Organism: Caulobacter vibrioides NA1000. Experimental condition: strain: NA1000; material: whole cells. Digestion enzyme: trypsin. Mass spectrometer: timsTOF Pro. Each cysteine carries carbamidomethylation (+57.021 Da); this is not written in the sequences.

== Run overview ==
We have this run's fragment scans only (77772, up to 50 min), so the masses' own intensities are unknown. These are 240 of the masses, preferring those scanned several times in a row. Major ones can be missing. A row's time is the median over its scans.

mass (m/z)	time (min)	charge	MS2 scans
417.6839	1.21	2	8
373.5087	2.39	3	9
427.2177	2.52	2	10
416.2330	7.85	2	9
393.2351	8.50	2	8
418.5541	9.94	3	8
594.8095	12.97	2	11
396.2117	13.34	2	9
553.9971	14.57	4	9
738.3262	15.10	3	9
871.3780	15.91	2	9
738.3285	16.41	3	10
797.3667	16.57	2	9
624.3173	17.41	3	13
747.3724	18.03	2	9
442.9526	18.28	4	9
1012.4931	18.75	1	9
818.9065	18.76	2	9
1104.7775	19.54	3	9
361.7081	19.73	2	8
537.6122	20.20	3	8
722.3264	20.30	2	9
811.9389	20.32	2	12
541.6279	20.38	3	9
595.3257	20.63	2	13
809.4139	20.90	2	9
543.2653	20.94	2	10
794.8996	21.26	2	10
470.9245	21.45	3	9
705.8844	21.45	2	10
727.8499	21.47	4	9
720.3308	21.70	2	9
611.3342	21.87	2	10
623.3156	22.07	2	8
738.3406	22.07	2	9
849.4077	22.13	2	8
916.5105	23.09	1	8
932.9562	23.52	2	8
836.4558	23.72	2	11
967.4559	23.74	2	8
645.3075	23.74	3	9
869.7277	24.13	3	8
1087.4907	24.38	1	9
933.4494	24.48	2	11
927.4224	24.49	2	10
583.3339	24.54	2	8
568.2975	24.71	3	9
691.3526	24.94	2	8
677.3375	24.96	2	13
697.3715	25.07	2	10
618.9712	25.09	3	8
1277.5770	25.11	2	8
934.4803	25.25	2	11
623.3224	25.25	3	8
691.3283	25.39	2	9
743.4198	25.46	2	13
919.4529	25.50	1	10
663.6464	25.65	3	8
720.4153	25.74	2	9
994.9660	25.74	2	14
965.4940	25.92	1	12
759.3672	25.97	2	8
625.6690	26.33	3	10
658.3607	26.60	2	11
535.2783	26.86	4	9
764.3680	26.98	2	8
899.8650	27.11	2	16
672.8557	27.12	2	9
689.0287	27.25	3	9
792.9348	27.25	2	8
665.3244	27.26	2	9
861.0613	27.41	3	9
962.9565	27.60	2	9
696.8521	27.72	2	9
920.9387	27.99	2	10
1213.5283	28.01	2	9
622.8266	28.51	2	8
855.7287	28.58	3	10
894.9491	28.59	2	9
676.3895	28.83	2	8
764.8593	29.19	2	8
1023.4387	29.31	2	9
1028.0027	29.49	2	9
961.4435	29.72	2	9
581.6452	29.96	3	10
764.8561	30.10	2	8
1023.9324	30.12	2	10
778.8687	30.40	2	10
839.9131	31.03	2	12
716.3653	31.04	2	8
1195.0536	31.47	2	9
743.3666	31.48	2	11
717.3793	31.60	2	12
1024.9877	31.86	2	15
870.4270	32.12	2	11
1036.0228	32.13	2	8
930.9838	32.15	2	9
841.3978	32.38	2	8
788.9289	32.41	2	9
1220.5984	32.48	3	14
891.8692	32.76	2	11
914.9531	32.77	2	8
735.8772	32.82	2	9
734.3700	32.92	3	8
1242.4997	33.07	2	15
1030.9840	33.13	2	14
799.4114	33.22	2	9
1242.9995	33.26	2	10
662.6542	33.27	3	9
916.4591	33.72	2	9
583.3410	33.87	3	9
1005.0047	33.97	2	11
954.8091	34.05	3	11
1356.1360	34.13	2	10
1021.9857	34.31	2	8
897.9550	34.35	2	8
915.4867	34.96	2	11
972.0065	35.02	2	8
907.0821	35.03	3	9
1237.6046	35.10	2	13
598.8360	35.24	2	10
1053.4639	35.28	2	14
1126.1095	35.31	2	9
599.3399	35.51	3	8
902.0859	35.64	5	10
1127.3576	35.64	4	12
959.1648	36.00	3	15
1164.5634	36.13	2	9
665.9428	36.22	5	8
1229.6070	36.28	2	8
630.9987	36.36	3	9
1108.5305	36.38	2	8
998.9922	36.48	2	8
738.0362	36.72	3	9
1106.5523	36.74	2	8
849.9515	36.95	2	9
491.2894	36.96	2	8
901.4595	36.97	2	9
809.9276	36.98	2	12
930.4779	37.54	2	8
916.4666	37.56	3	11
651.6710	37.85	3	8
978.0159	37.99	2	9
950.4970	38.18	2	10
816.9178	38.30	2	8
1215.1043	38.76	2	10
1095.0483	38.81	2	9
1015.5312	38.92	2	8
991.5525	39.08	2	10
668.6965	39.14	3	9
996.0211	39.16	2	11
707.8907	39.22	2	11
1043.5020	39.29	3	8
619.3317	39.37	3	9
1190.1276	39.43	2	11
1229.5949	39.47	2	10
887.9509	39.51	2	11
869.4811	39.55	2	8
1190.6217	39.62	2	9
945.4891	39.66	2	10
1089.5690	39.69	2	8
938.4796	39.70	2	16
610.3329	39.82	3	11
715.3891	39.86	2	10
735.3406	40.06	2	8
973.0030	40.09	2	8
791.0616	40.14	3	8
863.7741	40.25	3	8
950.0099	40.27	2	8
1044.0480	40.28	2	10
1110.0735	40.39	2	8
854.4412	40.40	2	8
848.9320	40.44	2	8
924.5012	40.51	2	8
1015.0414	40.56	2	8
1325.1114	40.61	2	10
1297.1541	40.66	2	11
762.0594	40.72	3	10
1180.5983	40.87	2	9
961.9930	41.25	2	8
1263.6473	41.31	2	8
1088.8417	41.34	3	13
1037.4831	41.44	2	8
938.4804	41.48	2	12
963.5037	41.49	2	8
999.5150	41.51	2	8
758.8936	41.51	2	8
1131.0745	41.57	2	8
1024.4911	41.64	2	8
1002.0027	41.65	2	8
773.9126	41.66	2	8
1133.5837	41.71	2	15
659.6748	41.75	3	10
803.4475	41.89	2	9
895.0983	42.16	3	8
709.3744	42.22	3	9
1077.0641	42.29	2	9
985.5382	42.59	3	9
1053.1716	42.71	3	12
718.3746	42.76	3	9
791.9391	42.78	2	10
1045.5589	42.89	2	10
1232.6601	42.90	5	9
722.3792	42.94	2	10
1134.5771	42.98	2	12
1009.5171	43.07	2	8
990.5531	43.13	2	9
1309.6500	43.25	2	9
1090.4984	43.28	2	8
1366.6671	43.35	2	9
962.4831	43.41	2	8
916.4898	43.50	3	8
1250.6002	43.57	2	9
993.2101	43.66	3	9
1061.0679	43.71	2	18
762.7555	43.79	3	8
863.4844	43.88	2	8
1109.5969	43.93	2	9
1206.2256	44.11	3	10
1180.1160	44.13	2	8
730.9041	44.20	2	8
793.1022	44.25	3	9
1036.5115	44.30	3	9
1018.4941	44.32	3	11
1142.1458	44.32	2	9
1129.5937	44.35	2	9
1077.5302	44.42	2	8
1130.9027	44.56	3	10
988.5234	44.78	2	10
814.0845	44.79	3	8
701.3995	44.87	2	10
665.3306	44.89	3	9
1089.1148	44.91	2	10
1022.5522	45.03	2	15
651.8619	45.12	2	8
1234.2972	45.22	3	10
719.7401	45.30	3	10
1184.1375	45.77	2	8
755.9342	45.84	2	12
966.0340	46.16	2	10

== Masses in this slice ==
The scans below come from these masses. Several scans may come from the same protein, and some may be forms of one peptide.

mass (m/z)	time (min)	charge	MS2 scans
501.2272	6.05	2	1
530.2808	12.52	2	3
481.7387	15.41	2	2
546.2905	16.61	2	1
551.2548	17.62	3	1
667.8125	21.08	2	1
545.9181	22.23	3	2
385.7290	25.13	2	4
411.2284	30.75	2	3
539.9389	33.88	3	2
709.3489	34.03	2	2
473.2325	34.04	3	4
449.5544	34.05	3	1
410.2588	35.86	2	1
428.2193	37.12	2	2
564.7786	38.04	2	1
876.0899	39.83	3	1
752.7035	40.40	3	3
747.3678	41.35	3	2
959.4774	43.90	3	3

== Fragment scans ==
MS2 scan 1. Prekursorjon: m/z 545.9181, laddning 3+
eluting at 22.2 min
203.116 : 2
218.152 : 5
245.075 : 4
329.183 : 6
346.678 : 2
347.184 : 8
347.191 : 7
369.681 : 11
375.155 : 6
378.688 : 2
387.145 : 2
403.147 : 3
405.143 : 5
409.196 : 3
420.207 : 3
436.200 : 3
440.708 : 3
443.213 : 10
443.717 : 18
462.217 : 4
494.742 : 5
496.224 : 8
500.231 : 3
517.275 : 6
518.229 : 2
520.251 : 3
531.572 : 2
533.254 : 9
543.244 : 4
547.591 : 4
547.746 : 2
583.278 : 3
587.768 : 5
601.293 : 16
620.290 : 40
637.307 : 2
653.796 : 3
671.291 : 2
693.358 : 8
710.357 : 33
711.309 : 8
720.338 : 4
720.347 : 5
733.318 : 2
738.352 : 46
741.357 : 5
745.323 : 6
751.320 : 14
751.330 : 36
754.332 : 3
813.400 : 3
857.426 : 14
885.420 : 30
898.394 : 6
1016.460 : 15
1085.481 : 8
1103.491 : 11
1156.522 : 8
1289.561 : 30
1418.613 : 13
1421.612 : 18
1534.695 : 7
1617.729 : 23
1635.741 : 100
Best candidate: TLDRDHFMSADEAK
Conf.: 0.99
From: ATP-dependent Clp protease proteolytic subunit (clpP, B8GX16)
Assignments:
y(2) 218.15
DE internal 245.08
y(3)-18 329.18
y(3) 347.19
b(6)(2+) 369.68
SADE internal 403.15
MSAD internal 405.14
RDH internal 409.20
y(11)(3+) 436.20
b(7)(2+) 443.21
y(4) 462.22
y(9)(2+) 518.23
y(5) 533.25
b(9)-18(2+) 543.24
b(5)-18 583.28
b(10)(2+) 587.77
b(5) 601.29
y(6) 620.29
y(11)(2+) 653.80
a(6) 710.36
y(12)(2+) 711.31
b(6)-18 720.34
y(7)-18 733.32
b(6) 738.35
b(13)(2+) 745.32
y(7) 751.33
a(7) 857.43
b(7) 885.42
y(8) 898.39
b(8) 1016.46
b(9)-18 1085.48
b(9) 1103.49
b(10)-18 1156.52
b(11) 1289.56
b(12) 1418.61
y(12) 1421.61
y(13) 1534.70
parent 1635.74

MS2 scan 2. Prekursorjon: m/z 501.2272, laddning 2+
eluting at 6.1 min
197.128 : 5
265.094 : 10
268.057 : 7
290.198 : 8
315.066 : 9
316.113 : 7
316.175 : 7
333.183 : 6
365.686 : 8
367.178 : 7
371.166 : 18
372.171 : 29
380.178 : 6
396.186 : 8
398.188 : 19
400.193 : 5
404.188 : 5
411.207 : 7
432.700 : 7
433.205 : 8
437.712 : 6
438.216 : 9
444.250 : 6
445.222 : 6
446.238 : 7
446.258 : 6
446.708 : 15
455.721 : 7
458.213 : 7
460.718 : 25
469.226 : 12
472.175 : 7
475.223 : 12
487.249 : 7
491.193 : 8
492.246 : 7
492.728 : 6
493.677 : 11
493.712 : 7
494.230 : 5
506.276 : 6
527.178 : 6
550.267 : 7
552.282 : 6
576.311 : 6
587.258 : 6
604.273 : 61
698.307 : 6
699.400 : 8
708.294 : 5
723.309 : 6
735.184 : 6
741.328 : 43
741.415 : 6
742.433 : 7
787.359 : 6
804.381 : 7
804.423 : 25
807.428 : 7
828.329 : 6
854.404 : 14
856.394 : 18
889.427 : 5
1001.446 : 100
Best candidate: M[Oxidation]LHEANDR
Conf.: 0.99
From: TetR-family transcriptional regulator (CCNA_02161, A0A0H3C9Q1)
Assignments:
b(2)-64 197.13
y(6)(2+) 371.17
b(3)-18 380.18
b(3) 398.19
y(3) 404.19
parent-64(2+) 469.23
y(4) 475.22
y(5) 604.27
y(6)-18 723.31
y(6) 741.33
y(7) 854.40
parent 1001.45

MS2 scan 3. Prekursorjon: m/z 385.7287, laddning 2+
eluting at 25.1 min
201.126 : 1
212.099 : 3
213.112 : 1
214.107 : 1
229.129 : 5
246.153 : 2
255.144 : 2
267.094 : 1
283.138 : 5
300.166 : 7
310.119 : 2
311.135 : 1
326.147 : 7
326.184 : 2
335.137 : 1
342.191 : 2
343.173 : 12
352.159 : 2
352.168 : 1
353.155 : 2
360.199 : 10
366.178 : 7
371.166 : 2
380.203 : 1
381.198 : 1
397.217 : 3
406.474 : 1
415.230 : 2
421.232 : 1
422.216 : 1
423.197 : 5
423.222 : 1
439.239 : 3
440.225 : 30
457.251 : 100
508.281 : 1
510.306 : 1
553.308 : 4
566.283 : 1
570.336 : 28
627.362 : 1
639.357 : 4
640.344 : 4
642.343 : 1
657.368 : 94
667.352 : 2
Best candidate: ISLPNAR
Conf.: 0.99
From: ATP-dependent Clp protease proteolytic subunit (clpP, B8GX16)
Assignments:
b(2) 201.13
y(4)(2+) 229.13
y(2) 246.15
PNA internal 283.14
y(3)-18 342.19
y(3)-17 343.17
y(3) 360.20
y(4)-18 439.24
y(4)-17 440.23
y(4) 457.25
b(5)-17 508.28
y(5)-17 553.31
y(5) 570.34
y(6)-18 639.36
y(6)-17 640.34
y(6) 657.37

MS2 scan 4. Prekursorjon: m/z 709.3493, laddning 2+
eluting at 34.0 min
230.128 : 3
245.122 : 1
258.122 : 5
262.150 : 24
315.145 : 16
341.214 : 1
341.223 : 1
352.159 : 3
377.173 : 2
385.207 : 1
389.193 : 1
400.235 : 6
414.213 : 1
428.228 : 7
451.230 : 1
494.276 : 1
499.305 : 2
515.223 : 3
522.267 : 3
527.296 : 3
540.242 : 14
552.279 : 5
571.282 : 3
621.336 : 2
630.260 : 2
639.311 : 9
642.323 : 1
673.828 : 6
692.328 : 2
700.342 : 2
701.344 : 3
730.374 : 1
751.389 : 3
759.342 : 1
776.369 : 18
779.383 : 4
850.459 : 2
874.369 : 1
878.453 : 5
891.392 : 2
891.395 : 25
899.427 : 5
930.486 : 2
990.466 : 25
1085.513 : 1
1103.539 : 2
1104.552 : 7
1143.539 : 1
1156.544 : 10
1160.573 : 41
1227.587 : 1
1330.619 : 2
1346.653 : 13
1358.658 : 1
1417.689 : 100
Best candidate: AWGLVDHVYDSR
Conf.: 0.99
From: ATP-dependent Clp protease proteolytic subunit (clpP, B8GX16)
Assignments:
a(2) 230.13
y(2)-17 245.12
b(2) 258.12
y(2) 262.15
b(3) 315.15
VDH internal 352.16
y(3) 377.17
GLVD internal 385.21
a(4) 400.24
b(4) 428.23
VDHV internal 451.23
a(5) 499.31
DHVY internal 515.22
b(5) 527.30
y(4) 540.24
y(9)(2+) 552.28
y(5) 639.31
b(6) 642.32
y(11)(2+) 673.83
parent-18(2+) 700.34
a(7) 751.39
y(6)-17 759.34
y(6) 776.37
b(7) 779.38
a(8) 850.46
y(7)-17 874.37
b(8) 878.45
y(7) 891.40
y(8) 990.47
y(9) 1103.54
y(10)-17 1143.54
b(10) 1156.54
y(10) 1160.57
y(11) 1346.65
parent 1417.69

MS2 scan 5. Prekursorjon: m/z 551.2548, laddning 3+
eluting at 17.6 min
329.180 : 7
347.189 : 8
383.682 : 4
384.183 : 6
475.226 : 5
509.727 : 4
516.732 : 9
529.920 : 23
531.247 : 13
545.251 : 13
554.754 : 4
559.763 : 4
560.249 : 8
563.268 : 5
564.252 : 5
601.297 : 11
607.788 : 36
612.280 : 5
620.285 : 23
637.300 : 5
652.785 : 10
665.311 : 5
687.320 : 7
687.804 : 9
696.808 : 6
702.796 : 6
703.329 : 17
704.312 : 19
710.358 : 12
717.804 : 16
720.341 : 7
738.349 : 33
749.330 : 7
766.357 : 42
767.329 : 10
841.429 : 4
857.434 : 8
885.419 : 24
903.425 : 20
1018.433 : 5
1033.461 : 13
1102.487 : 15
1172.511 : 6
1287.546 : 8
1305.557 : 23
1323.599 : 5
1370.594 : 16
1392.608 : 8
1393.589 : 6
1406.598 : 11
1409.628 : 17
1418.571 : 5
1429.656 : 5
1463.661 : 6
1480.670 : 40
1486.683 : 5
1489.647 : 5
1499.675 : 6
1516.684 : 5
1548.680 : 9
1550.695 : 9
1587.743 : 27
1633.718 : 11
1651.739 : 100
Relative to scan 1, this peptide measures about 16.01 Da heavier. Recurring here: that scan's b(5), b(6), b(7), y(3) and y(6). Shifted by that mass: that scan's b(11) to 1305.56, y(7) to 767.33, y(13) to 1550.70.
Best candidate: TLDRDHFM[Oxidation]SADEAK
Conf.: 0.99
From: ATP-dependent Clp protease proteolytic subunit (clpP, B8GX16)
Assignments:
y(3)-18 329.18
y(3) 347.19
b(8)(2+) 516.73
parent-64(3+) 529.92
parent-18(3+) 545.25
b(9)(2+) 560.25
b(5) 601.30
y(6) 620.29
y(11)-18(2+) 652.79
y(7)-64 703.33
a(6) 710.36
b(12)(2+) 717.80
b(6)-18 720.34
b(6) 738.35
y(7) 767.33
a(7) 857.43
b(7) 885.42
y(9)-18 1033.46
y(10)-64 1102.49
b(10)-18 1172.51
b(11)-18 1287.55
b(11) 1305.56
b(12)-64 1370.59
y(13) 1550.70
parent 1651.74

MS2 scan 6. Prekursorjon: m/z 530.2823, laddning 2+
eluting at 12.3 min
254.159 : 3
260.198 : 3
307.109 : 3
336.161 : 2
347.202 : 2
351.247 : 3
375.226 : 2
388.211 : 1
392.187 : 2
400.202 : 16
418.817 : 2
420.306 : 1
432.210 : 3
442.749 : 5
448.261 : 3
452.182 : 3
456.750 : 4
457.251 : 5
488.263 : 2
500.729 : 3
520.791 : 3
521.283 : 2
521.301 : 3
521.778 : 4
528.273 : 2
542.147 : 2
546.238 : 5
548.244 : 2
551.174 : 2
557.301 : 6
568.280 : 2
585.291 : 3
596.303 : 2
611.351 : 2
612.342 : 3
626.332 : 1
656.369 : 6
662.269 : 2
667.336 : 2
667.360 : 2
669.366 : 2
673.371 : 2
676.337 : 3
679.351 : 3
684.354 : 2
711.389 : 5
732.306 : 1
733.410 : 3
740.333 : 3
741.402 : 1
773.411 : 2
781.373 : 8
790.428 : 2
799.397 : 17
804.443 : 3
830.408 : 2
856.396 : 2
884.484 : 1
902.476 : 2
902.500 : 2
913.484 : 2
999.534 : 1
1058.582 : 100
Best candidate: no confident match

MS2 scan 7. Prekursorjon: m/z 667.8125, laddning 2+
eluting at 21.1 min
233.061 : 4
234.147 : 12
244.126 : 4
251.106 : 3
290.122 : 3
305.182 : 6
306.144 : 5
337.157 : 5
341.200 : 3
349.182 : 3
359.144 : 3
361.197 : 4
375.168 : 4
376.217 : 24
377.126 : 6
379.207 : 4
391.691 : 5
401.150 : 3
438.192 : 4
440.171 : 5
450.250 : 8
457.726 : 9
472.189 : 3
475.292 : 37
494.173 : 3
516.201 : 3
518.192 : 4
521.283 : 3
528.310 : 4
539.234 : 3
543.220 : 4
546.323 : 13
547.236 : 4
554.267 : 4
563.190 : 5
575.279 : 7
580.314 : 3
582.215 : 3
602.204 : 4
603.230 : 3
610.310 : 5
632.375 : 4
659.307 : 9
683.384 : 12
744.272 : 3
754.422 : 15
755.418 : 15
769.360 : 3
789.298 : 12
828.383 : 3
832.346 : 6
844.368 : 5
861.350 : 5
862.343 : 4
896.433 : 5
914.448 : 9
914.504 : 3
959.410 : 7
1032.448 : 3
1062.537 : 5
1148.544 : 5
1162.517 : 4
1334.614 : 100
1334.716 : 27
Best candidate: DASFCAHAVAASK
Conf.: 0.99
From: histidine kinase (CCNA_03066, A0A0H3CC97)
Assignments:
y(2) 234.15
y(3) 305.18
ASF internal 306.14
y(4) 376.22
AHAV internal 379.21
CAHA internal 440.17
y(9)(2+) 457.73
y(5) 475.29
FCAH internal 516.20
y(6)-18 528.31
y(6) 546.32
b(5)-18 563.19
y(12)(2+) 610.31
parent-17(2+) 659.31
y(7) 683.38
y(8) 754.42
b(7) 789.30
y(9)-18 896.43
y(9) 914.45
b(9) 959.41
y(11) 1148.54
parent 1334.61

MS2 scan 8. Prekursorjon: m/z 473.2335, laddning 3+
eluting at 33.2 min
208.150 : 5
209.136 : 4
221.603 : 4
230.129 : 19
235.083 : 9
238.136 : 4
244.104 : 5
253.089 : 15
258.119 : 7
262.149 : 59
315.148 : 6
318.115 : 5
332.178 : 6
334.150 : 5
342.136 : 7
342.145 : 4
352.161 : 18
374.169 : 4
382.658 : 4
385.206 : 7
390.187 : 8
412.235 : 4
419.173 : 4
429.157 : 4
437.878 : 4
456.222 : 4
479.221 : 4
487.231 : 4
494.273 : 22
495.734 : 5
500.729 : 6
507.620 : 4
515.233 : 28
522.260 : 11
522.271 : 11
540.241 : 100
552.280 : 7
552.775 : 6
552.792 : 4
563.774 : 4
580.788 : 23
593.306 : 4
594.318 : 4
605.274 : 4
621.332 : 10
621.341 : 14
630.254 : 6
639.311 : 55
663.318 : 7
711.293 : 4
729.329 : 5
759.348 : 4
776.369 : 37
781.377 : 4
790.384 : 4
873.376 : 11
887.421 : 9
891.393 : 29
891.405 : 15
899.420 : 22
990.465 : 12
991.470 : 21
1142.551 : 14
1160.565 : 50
Same neutral mass as scan 4, at another charge. Recurring here: that scan's y(2), y(4), y(5), y(6), y(7), y(8), y(9)(2+) and y(10).
Best candidate: AWGLVDHVYDSR
Conf.: 0.99
From: ATP-dependent Clp protease proteolytic subunit (clpP, B8GX16)
Assignments:
a(2) 230.13
b(2) 258.12
y(2) 262.15
b(3) 315.15
VDH internal 352.16
GLVD internal 385.21
y(8)(2+) 495.73
y(4) 540.24
y(9)(2+) 552.28
y(10)(2+) 580.79
y(5) 639.31
y(6)-17 759.35
y(6) 776.37
y(7)-18 873.38
y(7) 891.39
y(8) 990.47
y(10)-18 1142.55
y(10) 1160.57

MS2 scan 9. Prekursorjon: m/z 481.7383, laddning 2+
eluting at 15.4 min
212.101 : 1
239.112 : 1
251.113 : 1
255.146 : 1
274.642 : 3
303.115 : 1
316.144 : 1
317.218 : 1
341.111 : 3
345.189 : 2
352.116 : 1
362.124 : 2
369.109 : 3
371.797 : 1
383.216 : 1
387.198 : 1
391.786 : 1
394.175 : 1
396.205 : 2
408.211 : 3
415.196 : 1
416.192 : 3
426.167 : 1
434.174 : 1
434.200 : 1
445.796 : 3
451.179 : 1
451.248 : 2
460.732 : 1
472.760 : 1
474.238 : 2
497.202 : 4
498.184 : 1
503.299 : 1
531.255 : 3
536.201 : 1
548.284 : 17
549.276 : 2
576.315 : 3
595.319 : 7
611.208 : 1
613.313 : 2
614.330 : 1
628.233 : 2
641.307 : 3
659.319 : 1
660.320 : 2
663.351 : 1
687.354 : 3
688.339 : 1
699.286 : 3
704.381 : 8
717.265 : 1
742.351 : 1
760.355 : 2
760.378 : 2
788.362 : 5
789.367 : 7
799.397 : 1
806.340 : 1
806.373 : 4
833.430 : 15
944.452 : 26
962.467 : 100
Best candidate: EERPFER
Conf.: 0.95
From: Ribosomal RNA small subunit methyltransferase H (rsmH, B8H0A2)
Assignments:
y(4)(2+) 274.64
a(3) 387.20
y(6)-18(2+) 408.21
b(3) 415.20
y(3)-17 434.20
y(4)-17 531.26
y(4) 548.28
b(5)-18 641.31
b(5) 659.32
y(5)-17 687.35
y(5) 704.38
b(6) 788.36
y(6) 833.43
parent 962.47

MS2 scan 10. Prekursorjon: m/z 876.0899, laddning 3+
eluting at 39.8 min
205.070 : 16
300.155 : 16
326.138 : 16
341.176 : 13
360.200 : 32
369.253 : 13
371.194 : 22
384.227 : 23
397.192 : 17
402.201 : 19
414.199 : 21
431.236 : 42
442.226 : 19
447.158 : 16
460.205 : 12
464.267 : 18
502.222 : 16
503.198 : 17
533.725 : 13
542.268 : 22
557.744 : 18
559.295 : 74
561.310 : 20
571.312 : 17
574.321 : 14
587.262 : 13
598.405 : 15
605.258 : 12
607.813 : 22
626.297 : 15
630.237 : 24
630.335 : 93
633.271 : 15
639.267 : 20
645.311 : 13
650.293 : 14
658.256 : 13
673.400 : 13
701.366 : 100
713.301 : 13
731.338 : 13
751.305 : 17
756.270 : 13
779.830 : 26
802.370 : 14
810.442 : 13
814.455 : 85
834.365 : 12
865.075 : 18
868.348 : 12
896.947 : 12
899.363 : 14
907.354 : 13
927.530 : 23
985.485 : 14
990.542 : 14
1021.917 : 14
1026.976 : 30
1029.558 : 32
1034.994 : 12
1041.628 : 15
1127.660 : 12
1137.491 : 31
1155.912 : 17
Best candidate: SPVSTVCMGM[Oxidation]AASM[Oxidation]GSLLLAAGAAGQR
Conf.: 0.80
Next best: SPVSTVCM[Oxidation]GMAASM[Oxidation]GSLLLAAGAAGQR 0.05
From: ATP-dependent Clp protease proteolytic subunit (clpP, B8GX16)
Assignments under the best match:
y(3) 360.20
LLAA internal 369.25
b(4) 371.19
y(4) 431.24
y(10)(2+) 464.27
y(6)-17 542.27
y(6) 559.30
b(6) 571.31
y(7) 630.34
y(8) 701.37
b(7) 731.34
y(9) 814.46
y(10) 927.53
y(12) 1127.66
b(11) 1137.49

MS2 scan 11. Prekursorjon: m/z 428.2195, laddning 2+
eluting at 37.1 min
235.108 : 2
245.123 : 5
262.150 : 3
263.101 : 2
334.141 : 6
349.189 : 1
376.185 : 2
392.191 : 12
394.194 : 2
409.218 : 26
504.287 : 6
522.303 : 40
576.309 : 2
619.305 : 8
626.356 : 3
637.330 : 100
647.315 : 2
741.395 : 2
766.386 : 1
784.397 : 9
Best candidate: AFDIFSR
Conf.: 0.99
From: ATP-dependent Clp protease proteolytic subunit (clpP, B8GX16)
Assignments:
FS internal 235.11
y(2)-17 245.12
y(2) 262.15
FD internal 263.10
b(3) 334.14
FDI internal 376.19
y(3)-17 392.19
y(3) 409.22
y(4)-18 504.29
y(4) 522.30
y(5) 637.33
y(6)-18 766.39
y(6) 784.40

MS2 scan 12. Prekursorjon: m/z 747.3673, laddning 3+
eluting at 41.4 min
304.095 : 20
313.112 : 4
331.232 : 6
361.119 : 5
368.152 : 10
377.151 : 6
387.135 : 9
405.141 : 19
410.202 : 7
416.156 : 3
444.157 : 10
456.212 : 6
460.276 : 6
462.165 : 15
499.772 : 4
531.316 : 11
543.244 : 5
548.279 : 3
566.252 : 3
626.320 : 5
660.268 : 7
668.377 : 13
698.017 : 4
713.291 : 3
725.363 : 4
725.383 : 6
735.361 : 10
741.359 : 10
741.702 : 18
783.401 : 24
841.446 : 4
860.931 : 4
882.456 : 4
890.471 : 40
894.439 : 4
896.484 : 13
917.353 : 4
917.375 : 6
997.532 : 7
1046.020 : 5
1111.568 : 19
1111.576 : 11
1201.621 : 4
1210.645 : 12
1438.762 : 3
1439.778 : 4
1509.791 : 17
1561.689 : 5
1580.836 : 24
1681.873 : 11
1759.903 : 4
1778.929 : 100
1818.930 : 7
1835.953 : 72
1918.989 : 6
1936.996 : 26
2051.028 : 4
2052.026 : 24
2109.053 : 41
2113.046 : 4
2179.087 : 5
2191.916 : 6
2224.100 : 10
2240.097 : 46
Best candidate: MGDTGPTAADLVNTLDHAELAK
Conf.: 0.99
From: Ribosomal RNA small subunit methyltransferase H (rsmH, B8H0A2)
Assignments:
b(3) 304.10
y(3) 331.23
a(4) 377.15
b(4)-18 387.14
b(4) 405.14
b(5)-18 444.16
PTAAD internal 456.21
y(4) 460.28
b(5) 462.17
y(5) 531.32
b(7) 660.27
y(6) 668.38
b(8)-18 713.29
parent-18(3+) 741.36
parent-17(3+) 741.70
y(7) 783.40
y(16)(2+) 841.45
y(8) 896.48
b(10) 917.38
y(9) 997.53
y(21)-18(2+) 1046.02
y(10) 1111.58
y(11) 1210.65
y(13) 1438.76
y(14) 1509.79
y(15) 1580.84
y(16) 1681.87
y(17) 1778.93
y(18)-17 1818.93
y(18) 1835.95
y(19)-18 1918.99
y(19) 1937.00
y(20) 2052.03
y(21) 2109.05
parent 2240.10

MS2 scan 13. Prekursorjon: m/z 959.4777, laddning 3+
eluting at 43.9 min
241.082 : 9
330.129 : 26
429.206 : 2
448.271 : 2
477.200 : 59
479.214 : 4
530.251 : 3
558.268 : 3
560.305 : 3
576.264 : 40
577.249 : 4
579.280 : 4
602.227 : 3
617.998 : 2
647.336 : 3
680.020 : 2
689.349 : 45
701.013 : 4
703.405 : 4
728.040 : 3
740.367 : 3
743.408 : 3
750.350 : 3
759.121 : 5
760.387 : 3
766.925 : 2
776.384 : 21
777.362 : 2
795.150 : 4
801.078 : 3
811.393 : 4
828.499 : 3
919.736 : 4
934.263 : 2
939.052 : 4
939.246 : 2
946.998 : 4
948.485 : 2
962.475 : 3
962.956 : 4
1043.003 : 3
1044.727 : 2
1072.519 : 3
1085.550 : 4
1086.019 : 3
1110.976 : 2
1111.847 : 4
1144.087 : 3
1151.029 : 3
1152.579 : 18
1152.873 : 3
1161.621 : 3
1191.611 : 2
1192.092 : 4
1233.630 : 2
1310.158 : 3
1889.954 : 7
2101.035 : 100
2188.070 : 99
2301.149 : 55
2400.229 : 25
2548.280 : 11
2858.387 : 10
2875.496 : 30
Best candidate: [Acetyl]-SEAFVLSPDFNPAETSSGVRPLATADR
Conf.: 0.60
Next best: something unlisted 0.40
From: Ferrous iron transport protein A (CCNA_00748, A0A0H3C4I3), if the peptide is right
Assignments:
b(2)-18 241.08
b(3) 330.13
b(4) 477.20
b(5) 576.26
b(6) 689.35
y(7) 743.41
b(7) 776.38
y(21)-18(2+) 1085.55
y(21)-17(2+) 1086.02
y(23)-18(2+) 1191.61
y(23)-17(2+) 1192.09
y(20) 2101.04
y(21) 2188.07
y(22) 2301.15
y(23) 2400.23

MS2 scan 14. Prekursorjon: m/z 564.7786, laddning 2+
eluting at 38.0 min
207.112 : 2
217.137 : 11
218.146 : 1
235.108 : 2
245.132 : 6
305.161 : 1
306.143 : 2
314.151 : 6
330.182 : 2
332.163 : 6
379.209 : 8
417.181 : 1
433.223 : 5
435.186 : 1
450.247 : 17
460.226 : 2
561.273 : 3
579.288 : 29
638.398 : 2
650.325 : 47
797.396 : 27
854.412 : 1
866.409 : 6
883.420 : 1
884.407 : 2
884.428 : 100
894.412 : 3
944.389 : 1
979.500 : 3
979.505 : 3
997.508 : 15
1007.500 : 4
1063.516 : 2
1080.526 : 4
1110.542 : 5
Best candidate: MLSFAEAGFR
Conf.: 0.99
From: TetR-family transcriptional regulator (CCNA_02161, A0A0H3C9Q1)
Assignments:
SF-28 internal 207.11
a(2) 217.14
SF internal 235.11
b(2) 245.13
y(2)-17 305.16
SFA internal 306.14
b(3)-18 314.15
b(3) 332.16
y(3) 379.21
y(4)-17 433.22
SFAE internal 435.19
y(4) 450.25
y(5)-18 561.27
y(5) 579.29
y(6) 650.33
y(7) 797.40
y(8)-18 866.41
y(8) 884.43
y(9)-18 979.50
y(9) 997.51

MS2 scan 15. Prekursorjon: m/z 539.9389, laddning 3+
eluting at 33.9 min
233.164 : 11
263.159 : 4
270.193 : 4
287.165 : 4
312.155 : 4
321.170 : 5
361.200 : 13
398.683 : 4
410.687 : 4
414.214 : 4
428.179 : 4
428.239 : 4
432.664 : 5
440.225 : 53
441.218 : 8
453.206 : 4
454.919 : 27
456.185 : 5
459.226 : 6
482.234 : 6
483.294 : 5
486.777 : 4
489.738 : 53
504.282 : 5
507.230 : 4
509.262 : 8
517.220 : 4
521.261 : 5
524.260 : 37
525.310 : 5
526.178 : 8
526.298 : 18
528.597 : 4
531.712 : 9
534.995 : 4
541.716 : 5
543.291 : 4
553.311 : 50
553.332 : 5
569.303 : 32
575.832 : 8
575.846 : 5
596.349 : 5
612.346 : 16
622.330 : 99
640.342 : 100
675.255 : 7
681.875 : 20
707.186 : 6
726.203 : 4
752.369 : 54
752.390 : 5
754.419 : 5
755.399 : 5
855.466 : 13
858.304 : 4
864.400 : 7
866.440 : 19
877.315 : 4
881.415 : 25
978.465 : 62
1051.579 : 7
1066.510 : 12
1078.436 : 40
Best candidate: ARPDLSPEEVYWR
Conf.: 0.99
From: TetR-family transcriptional regulator (CCNA_02161, A0A0H3C9Q1)
Assignments:
b(6)-17(2+) 312.16
y(2) 361.20
b(4) 440.23
y(6)(2+) 441.22
y(7)(2+) 489.74
y(3)-17 507.23
y(3) 524.26
b(5) 553.31
a(6) 612.35
b(6)-18 622.33
b(6) 640.34
y(5) 752.37
y(6)-17 864.40
b(8) 866.44
y(6) 881.42
y(7) 978.47

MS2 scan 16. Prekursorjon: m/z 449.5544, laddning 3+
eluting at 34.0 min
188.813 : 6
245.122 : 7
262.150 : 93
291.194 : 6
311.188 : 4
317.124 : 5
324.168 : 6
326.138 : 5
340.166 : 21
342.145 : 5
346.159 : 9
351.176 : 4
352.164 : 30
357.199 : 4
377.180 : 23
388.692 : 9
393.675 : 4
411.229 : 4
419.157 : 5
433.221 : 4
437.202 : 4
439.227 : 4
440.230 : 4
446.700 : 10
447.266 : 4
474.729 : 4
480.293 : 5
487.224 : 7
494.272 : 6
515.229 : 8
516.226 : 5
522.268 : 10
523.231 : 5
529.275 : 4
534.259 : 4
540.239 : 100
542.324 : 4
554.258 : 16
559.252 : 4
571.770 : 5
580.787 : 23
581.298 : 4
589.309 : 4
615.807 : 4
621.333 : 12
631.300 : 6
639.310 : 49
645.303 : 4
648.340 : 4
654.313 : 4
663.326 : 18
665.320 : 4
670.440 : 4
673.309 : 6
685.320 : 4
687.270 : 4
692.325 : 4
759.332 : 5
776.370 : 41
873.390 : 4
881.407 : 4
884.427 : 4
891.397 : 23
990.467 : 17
Compared with scan 8, the neutral mass is about 71.04 Da lighter. Shared peaks include that scan's y(2), y(4), y(5), y(6), y(7), y(8) and y(10)(2+).
Best candidate: WGLVDHVYDSR
Conf.: 0.99
From: ATP-dependent Clp protease proteolytic subunit (clpP, B8GX16)
Assignments:
y(2)-17 245.12
y(2) 262.15
VDH internal 352.16
b(3) 357.20
y(3) 377.18
y(6)(2+) 388.69
y(7)-18(2+) 437.20
y(8)-17(2+) 487.22
DHVY internal 515.23
b(9)-18(2+) 534.26
y(4) 540.24
y(10)(2+) 580.79
y(5) 639.31
y(6)-17 759.33
y(6) 776.37
y(7)-18 873.39
y(7) 891.40
y(8) 990.47

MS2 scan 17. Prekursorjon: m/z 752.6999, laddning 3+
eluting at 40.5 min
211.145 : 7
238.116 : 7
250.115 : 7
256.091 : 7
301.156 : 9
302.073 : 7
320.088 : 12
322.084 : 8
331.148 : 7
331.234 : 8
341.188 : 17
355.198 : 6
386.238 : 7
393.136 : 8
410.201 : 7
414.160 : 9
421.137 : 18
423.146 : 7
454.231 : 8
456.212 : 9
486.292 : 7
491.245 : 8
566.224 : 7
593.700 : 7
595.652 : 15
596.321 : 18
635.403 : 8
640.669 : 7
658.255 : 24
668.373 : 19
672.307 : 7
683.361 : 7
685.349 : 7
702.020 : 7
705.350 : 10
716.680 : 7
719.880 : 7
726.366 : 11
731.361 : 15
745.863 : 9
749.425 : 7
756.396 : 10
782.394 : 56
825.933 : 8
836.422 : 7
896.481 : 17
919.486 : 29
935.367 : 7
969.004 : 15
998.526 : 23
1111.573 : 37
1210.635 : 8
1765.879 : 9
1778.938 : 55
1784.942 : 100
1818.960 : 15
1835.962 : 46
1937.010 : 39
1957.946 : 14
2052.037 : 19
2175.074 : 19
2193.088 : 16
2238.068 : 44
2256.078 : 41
Compared with scan 12, the neutral mass is about 16.00 Da heavier. The peaks in common include scan 12's y(6), y(8), y(10), y(11), y(17), y(18), y(19) and y(20). Shifted by that mass: scan 12's b(3) to 320.09, b(4) to 421.14.
Best candidate: M[Oxidation]GDTGPTAADLVNTLDHAELAK
Conf.: 0.90
From: Ribosomal RNA small subunit methyltransferase H (rsmH, B8H0A2)
Assignments:
b(3)-64 256.09
b(3) 320.09
y(3) 331.23
b(5)-64 414.16
b(4) 421.14
PTAAD internal 456.21
b(7)-18 658.26
y(6) 668.37
y(13)(2+) 719.88
y(15)-17(2+) 782.39
y(8) 896.48
y(19)(2+) 969.00
y(10) 1111.57
y(11) 1210.64
y(17) 1778.94
y(18) 1835.96
y(19) 1937.01
y(20) 2052.04
parent 2256.08

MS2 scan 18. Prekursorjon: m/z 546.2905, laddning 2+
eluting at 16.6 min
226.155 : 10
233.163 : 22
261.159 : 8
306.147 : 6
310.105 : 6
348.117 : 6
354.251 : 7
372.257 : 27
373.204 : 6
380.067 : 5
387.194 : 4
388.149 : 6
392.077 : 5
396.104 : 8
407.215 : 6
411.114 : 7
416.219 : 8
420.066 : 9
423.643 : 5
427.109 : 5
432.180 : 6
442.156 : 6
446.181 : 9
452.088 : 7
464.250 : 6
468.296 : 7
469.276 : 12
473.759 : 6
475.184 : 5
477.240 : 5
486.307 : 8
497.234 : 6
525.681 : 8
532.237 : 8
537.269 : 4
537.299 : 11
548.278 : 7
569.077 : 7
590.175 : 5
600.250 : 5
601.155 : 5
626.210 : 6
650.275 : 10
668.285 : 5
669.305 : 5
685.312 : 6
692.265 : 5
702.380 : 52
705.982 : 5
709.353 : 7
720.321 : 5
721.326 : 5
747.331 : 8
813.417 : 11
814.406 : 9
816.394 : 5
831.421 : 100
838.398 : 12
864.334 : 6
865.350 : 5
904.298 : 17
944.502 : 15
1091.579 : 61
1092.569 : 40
Best candidate: FLESENPKK
Conf.: 0.99
From: ATP-dependent Clp protease proteolytic subunit (clpP, B8GX16)
Assignments:
PK internal 226.16
a(2) 233.16
b(2) 261.16
y(3)-18 354.25
y(3) 372.26
y(7)-18(2+) 407.22
y(7)(2+) 416.22
y(8)-17(2+) 464.25
y(4)-18 468.30
y(4)-17 469.28
b(4) 477.24
y(4) 486.31
y(6) 702.38
b(6) 720.32
y(7)-18 813.42
y(7)-17 814.41
y(7) 831.42
y(8) 944.50
parent 1091.58

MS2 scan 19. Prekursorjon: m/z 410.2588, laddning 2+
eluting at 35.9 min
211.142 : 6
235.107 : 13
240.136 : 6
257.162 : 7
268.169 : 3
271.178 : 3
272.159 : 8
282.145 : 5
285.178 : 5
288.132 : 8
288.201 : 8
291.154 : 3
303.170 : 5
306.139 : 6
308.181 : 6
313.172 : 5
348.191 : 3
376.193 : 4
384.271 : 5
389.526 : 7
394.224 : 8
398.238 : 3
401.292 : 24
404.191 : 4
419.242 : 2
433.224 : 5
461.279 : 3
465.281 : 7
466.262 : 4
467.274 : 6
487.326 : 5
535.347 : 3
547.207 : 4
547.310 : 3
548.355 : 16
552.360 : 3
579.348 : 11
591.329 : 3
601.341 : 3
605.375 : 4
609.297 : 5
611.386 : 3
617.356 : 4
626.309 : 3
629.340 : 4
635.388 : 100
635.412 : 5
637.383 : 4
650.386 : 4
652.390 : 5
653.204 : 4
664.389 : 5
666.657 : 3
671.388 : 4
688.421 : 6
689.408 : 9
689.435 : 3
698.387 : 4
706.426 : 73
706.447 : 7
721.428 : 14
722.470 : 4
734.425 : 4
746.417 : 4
Best candidate: IASFILR
Conf.: 0.99
From: Ribosomal RNA small subunit methyltransferase H (rsmH, B8H0A2)
Assignments:
SF internal 235.11
y(2)-17 271.18
b(3) 272.16
y(2) 288.20
SFI internal 348.19
y(3) 401.29
SFIL internal 461.28
y(4) 548.36
y(5) 635.39
y(6)-18 688.42
y(6)-17 689.41
y(6) 706.43

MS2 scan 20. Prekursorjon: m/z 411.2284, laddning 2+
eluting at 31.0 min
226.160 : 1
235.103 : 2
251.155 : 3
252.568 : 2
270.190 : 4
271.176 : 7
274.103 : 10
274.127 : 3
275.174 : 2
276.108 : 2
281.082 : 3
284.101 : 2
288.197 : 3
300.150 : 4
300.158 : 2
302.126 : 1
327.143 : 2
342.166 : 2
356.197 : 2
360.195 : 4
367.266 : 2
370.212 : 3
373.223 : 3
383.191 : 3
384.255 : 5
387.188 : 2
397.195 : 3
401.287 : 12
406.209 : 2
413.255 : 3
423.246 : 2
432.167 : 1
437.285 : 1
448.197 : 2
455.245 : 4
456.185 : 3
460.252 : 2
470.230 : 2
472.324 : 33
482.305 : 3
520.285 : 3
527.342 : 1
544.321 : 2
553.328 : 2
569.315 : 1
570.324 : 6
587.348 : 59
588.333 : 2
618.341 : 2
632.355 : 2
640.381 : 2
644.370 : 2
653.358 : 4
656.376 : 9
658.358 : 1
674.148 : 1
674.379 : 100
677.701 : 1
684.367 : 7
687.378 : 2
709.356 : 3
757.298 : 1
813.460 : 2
Best candidate: FSDALLR
Conf.: 0.98
From: TetR-family transcriptional regulator (CCNA_02161, A0A0H3C9Q1)
Assignments:
b(2) 235.10
y(2)-18 270.19
y(2)-17 271.18
SDA internal 274.10
y(3)-17 384.26
SDAL internal 387.19
y(3) 401.29
y(4) 472.32
y(5)-17 570.32
y(5) 587.35
y(6)-18 656.38
y(6) 674.38

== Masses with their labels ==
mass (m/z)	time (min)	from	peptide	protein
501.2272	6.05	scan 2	M[Oxidation]LHEANDR	TetR-family transcriptional regulator (A0A0H3C9Q1)
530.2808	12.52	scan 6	unlabelled	-
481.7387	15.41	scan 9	EERPFER	rsmH
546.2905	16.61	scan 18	FLESENPKK	clpP
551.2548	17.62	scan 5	TLDRDHFM[Oxidation]SADEAK	clpP
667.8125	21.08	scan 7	DASFCAHAVAASK	histidine kinase (A0A0H3CC97)
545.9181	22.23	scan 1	TLDRDHFMSADEAK	clpP
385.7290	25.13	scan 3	ISLPNAR	clpP
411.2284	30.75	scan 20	FSDALLR	TetR-family transcriptional regulator (A0A0H3C9Q1)
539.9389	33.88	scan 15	ARPDLSPEEVYWR	TetR-family transcriptional regulator (A0A0H3C9Q1)
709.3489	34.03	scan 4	AWGLVDHVYDSR	clpP
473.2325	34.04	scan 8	AWGLVDHVYDSR	clpP
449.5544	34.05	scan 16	WGLVDHVYDSR	clpP
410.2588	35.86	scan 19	IASFILR	rsmH
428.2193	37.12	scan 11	AFDIFSR	clpP
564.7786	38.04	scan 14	MLSFAEAGFR	TetR-family transcriptional regulator (A0A0H3C9Q1)
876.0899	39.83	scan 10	SPVSTVCMGM[Oxidation]AASM[Oxidation]GSLLLAAGAAGQR (site uncertain)	clpP
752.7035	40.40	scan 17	M[Oxidation]GDTGPTAADLVNTLDHAELAK	rsmH
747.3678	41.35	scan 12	MGDTGPTAADLVNTLDHAELAK	rsmH
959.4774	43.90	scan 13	[Acetyl]-SEAFVLSPDFNPAETSSGVRPLATADR (uncertain)	Ferrous iron transport protein A (A0A0H3C4I3), if the peptide is right

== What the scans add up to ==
- Scans 1, 3, 4, 5, 8, 10, 11, 16 and 18: 7 peptides of ATP-dependent Clp protease proteolytic subunit (clpP, B8GX16). These scans cover residues 25-31, 58-66, 94-127 and 176-201 of its 209 residues.
- Scans 2, 14, 15 and 20: 4 peptides of TetR-family transcriptional regulator (CCNA_02161, A0A0H3C9Q1). These scans cover residues 87-94, 154-173 and 212-221 of its 222 residues.
- Scans 9, 12, 17 and 19: 3 peptides of Ribosomal RNA small subunit methyltransferase H (rsmH, B8H0A2). These scans cover residues 120-141, 155-161 and 164-170 of its 311 residues.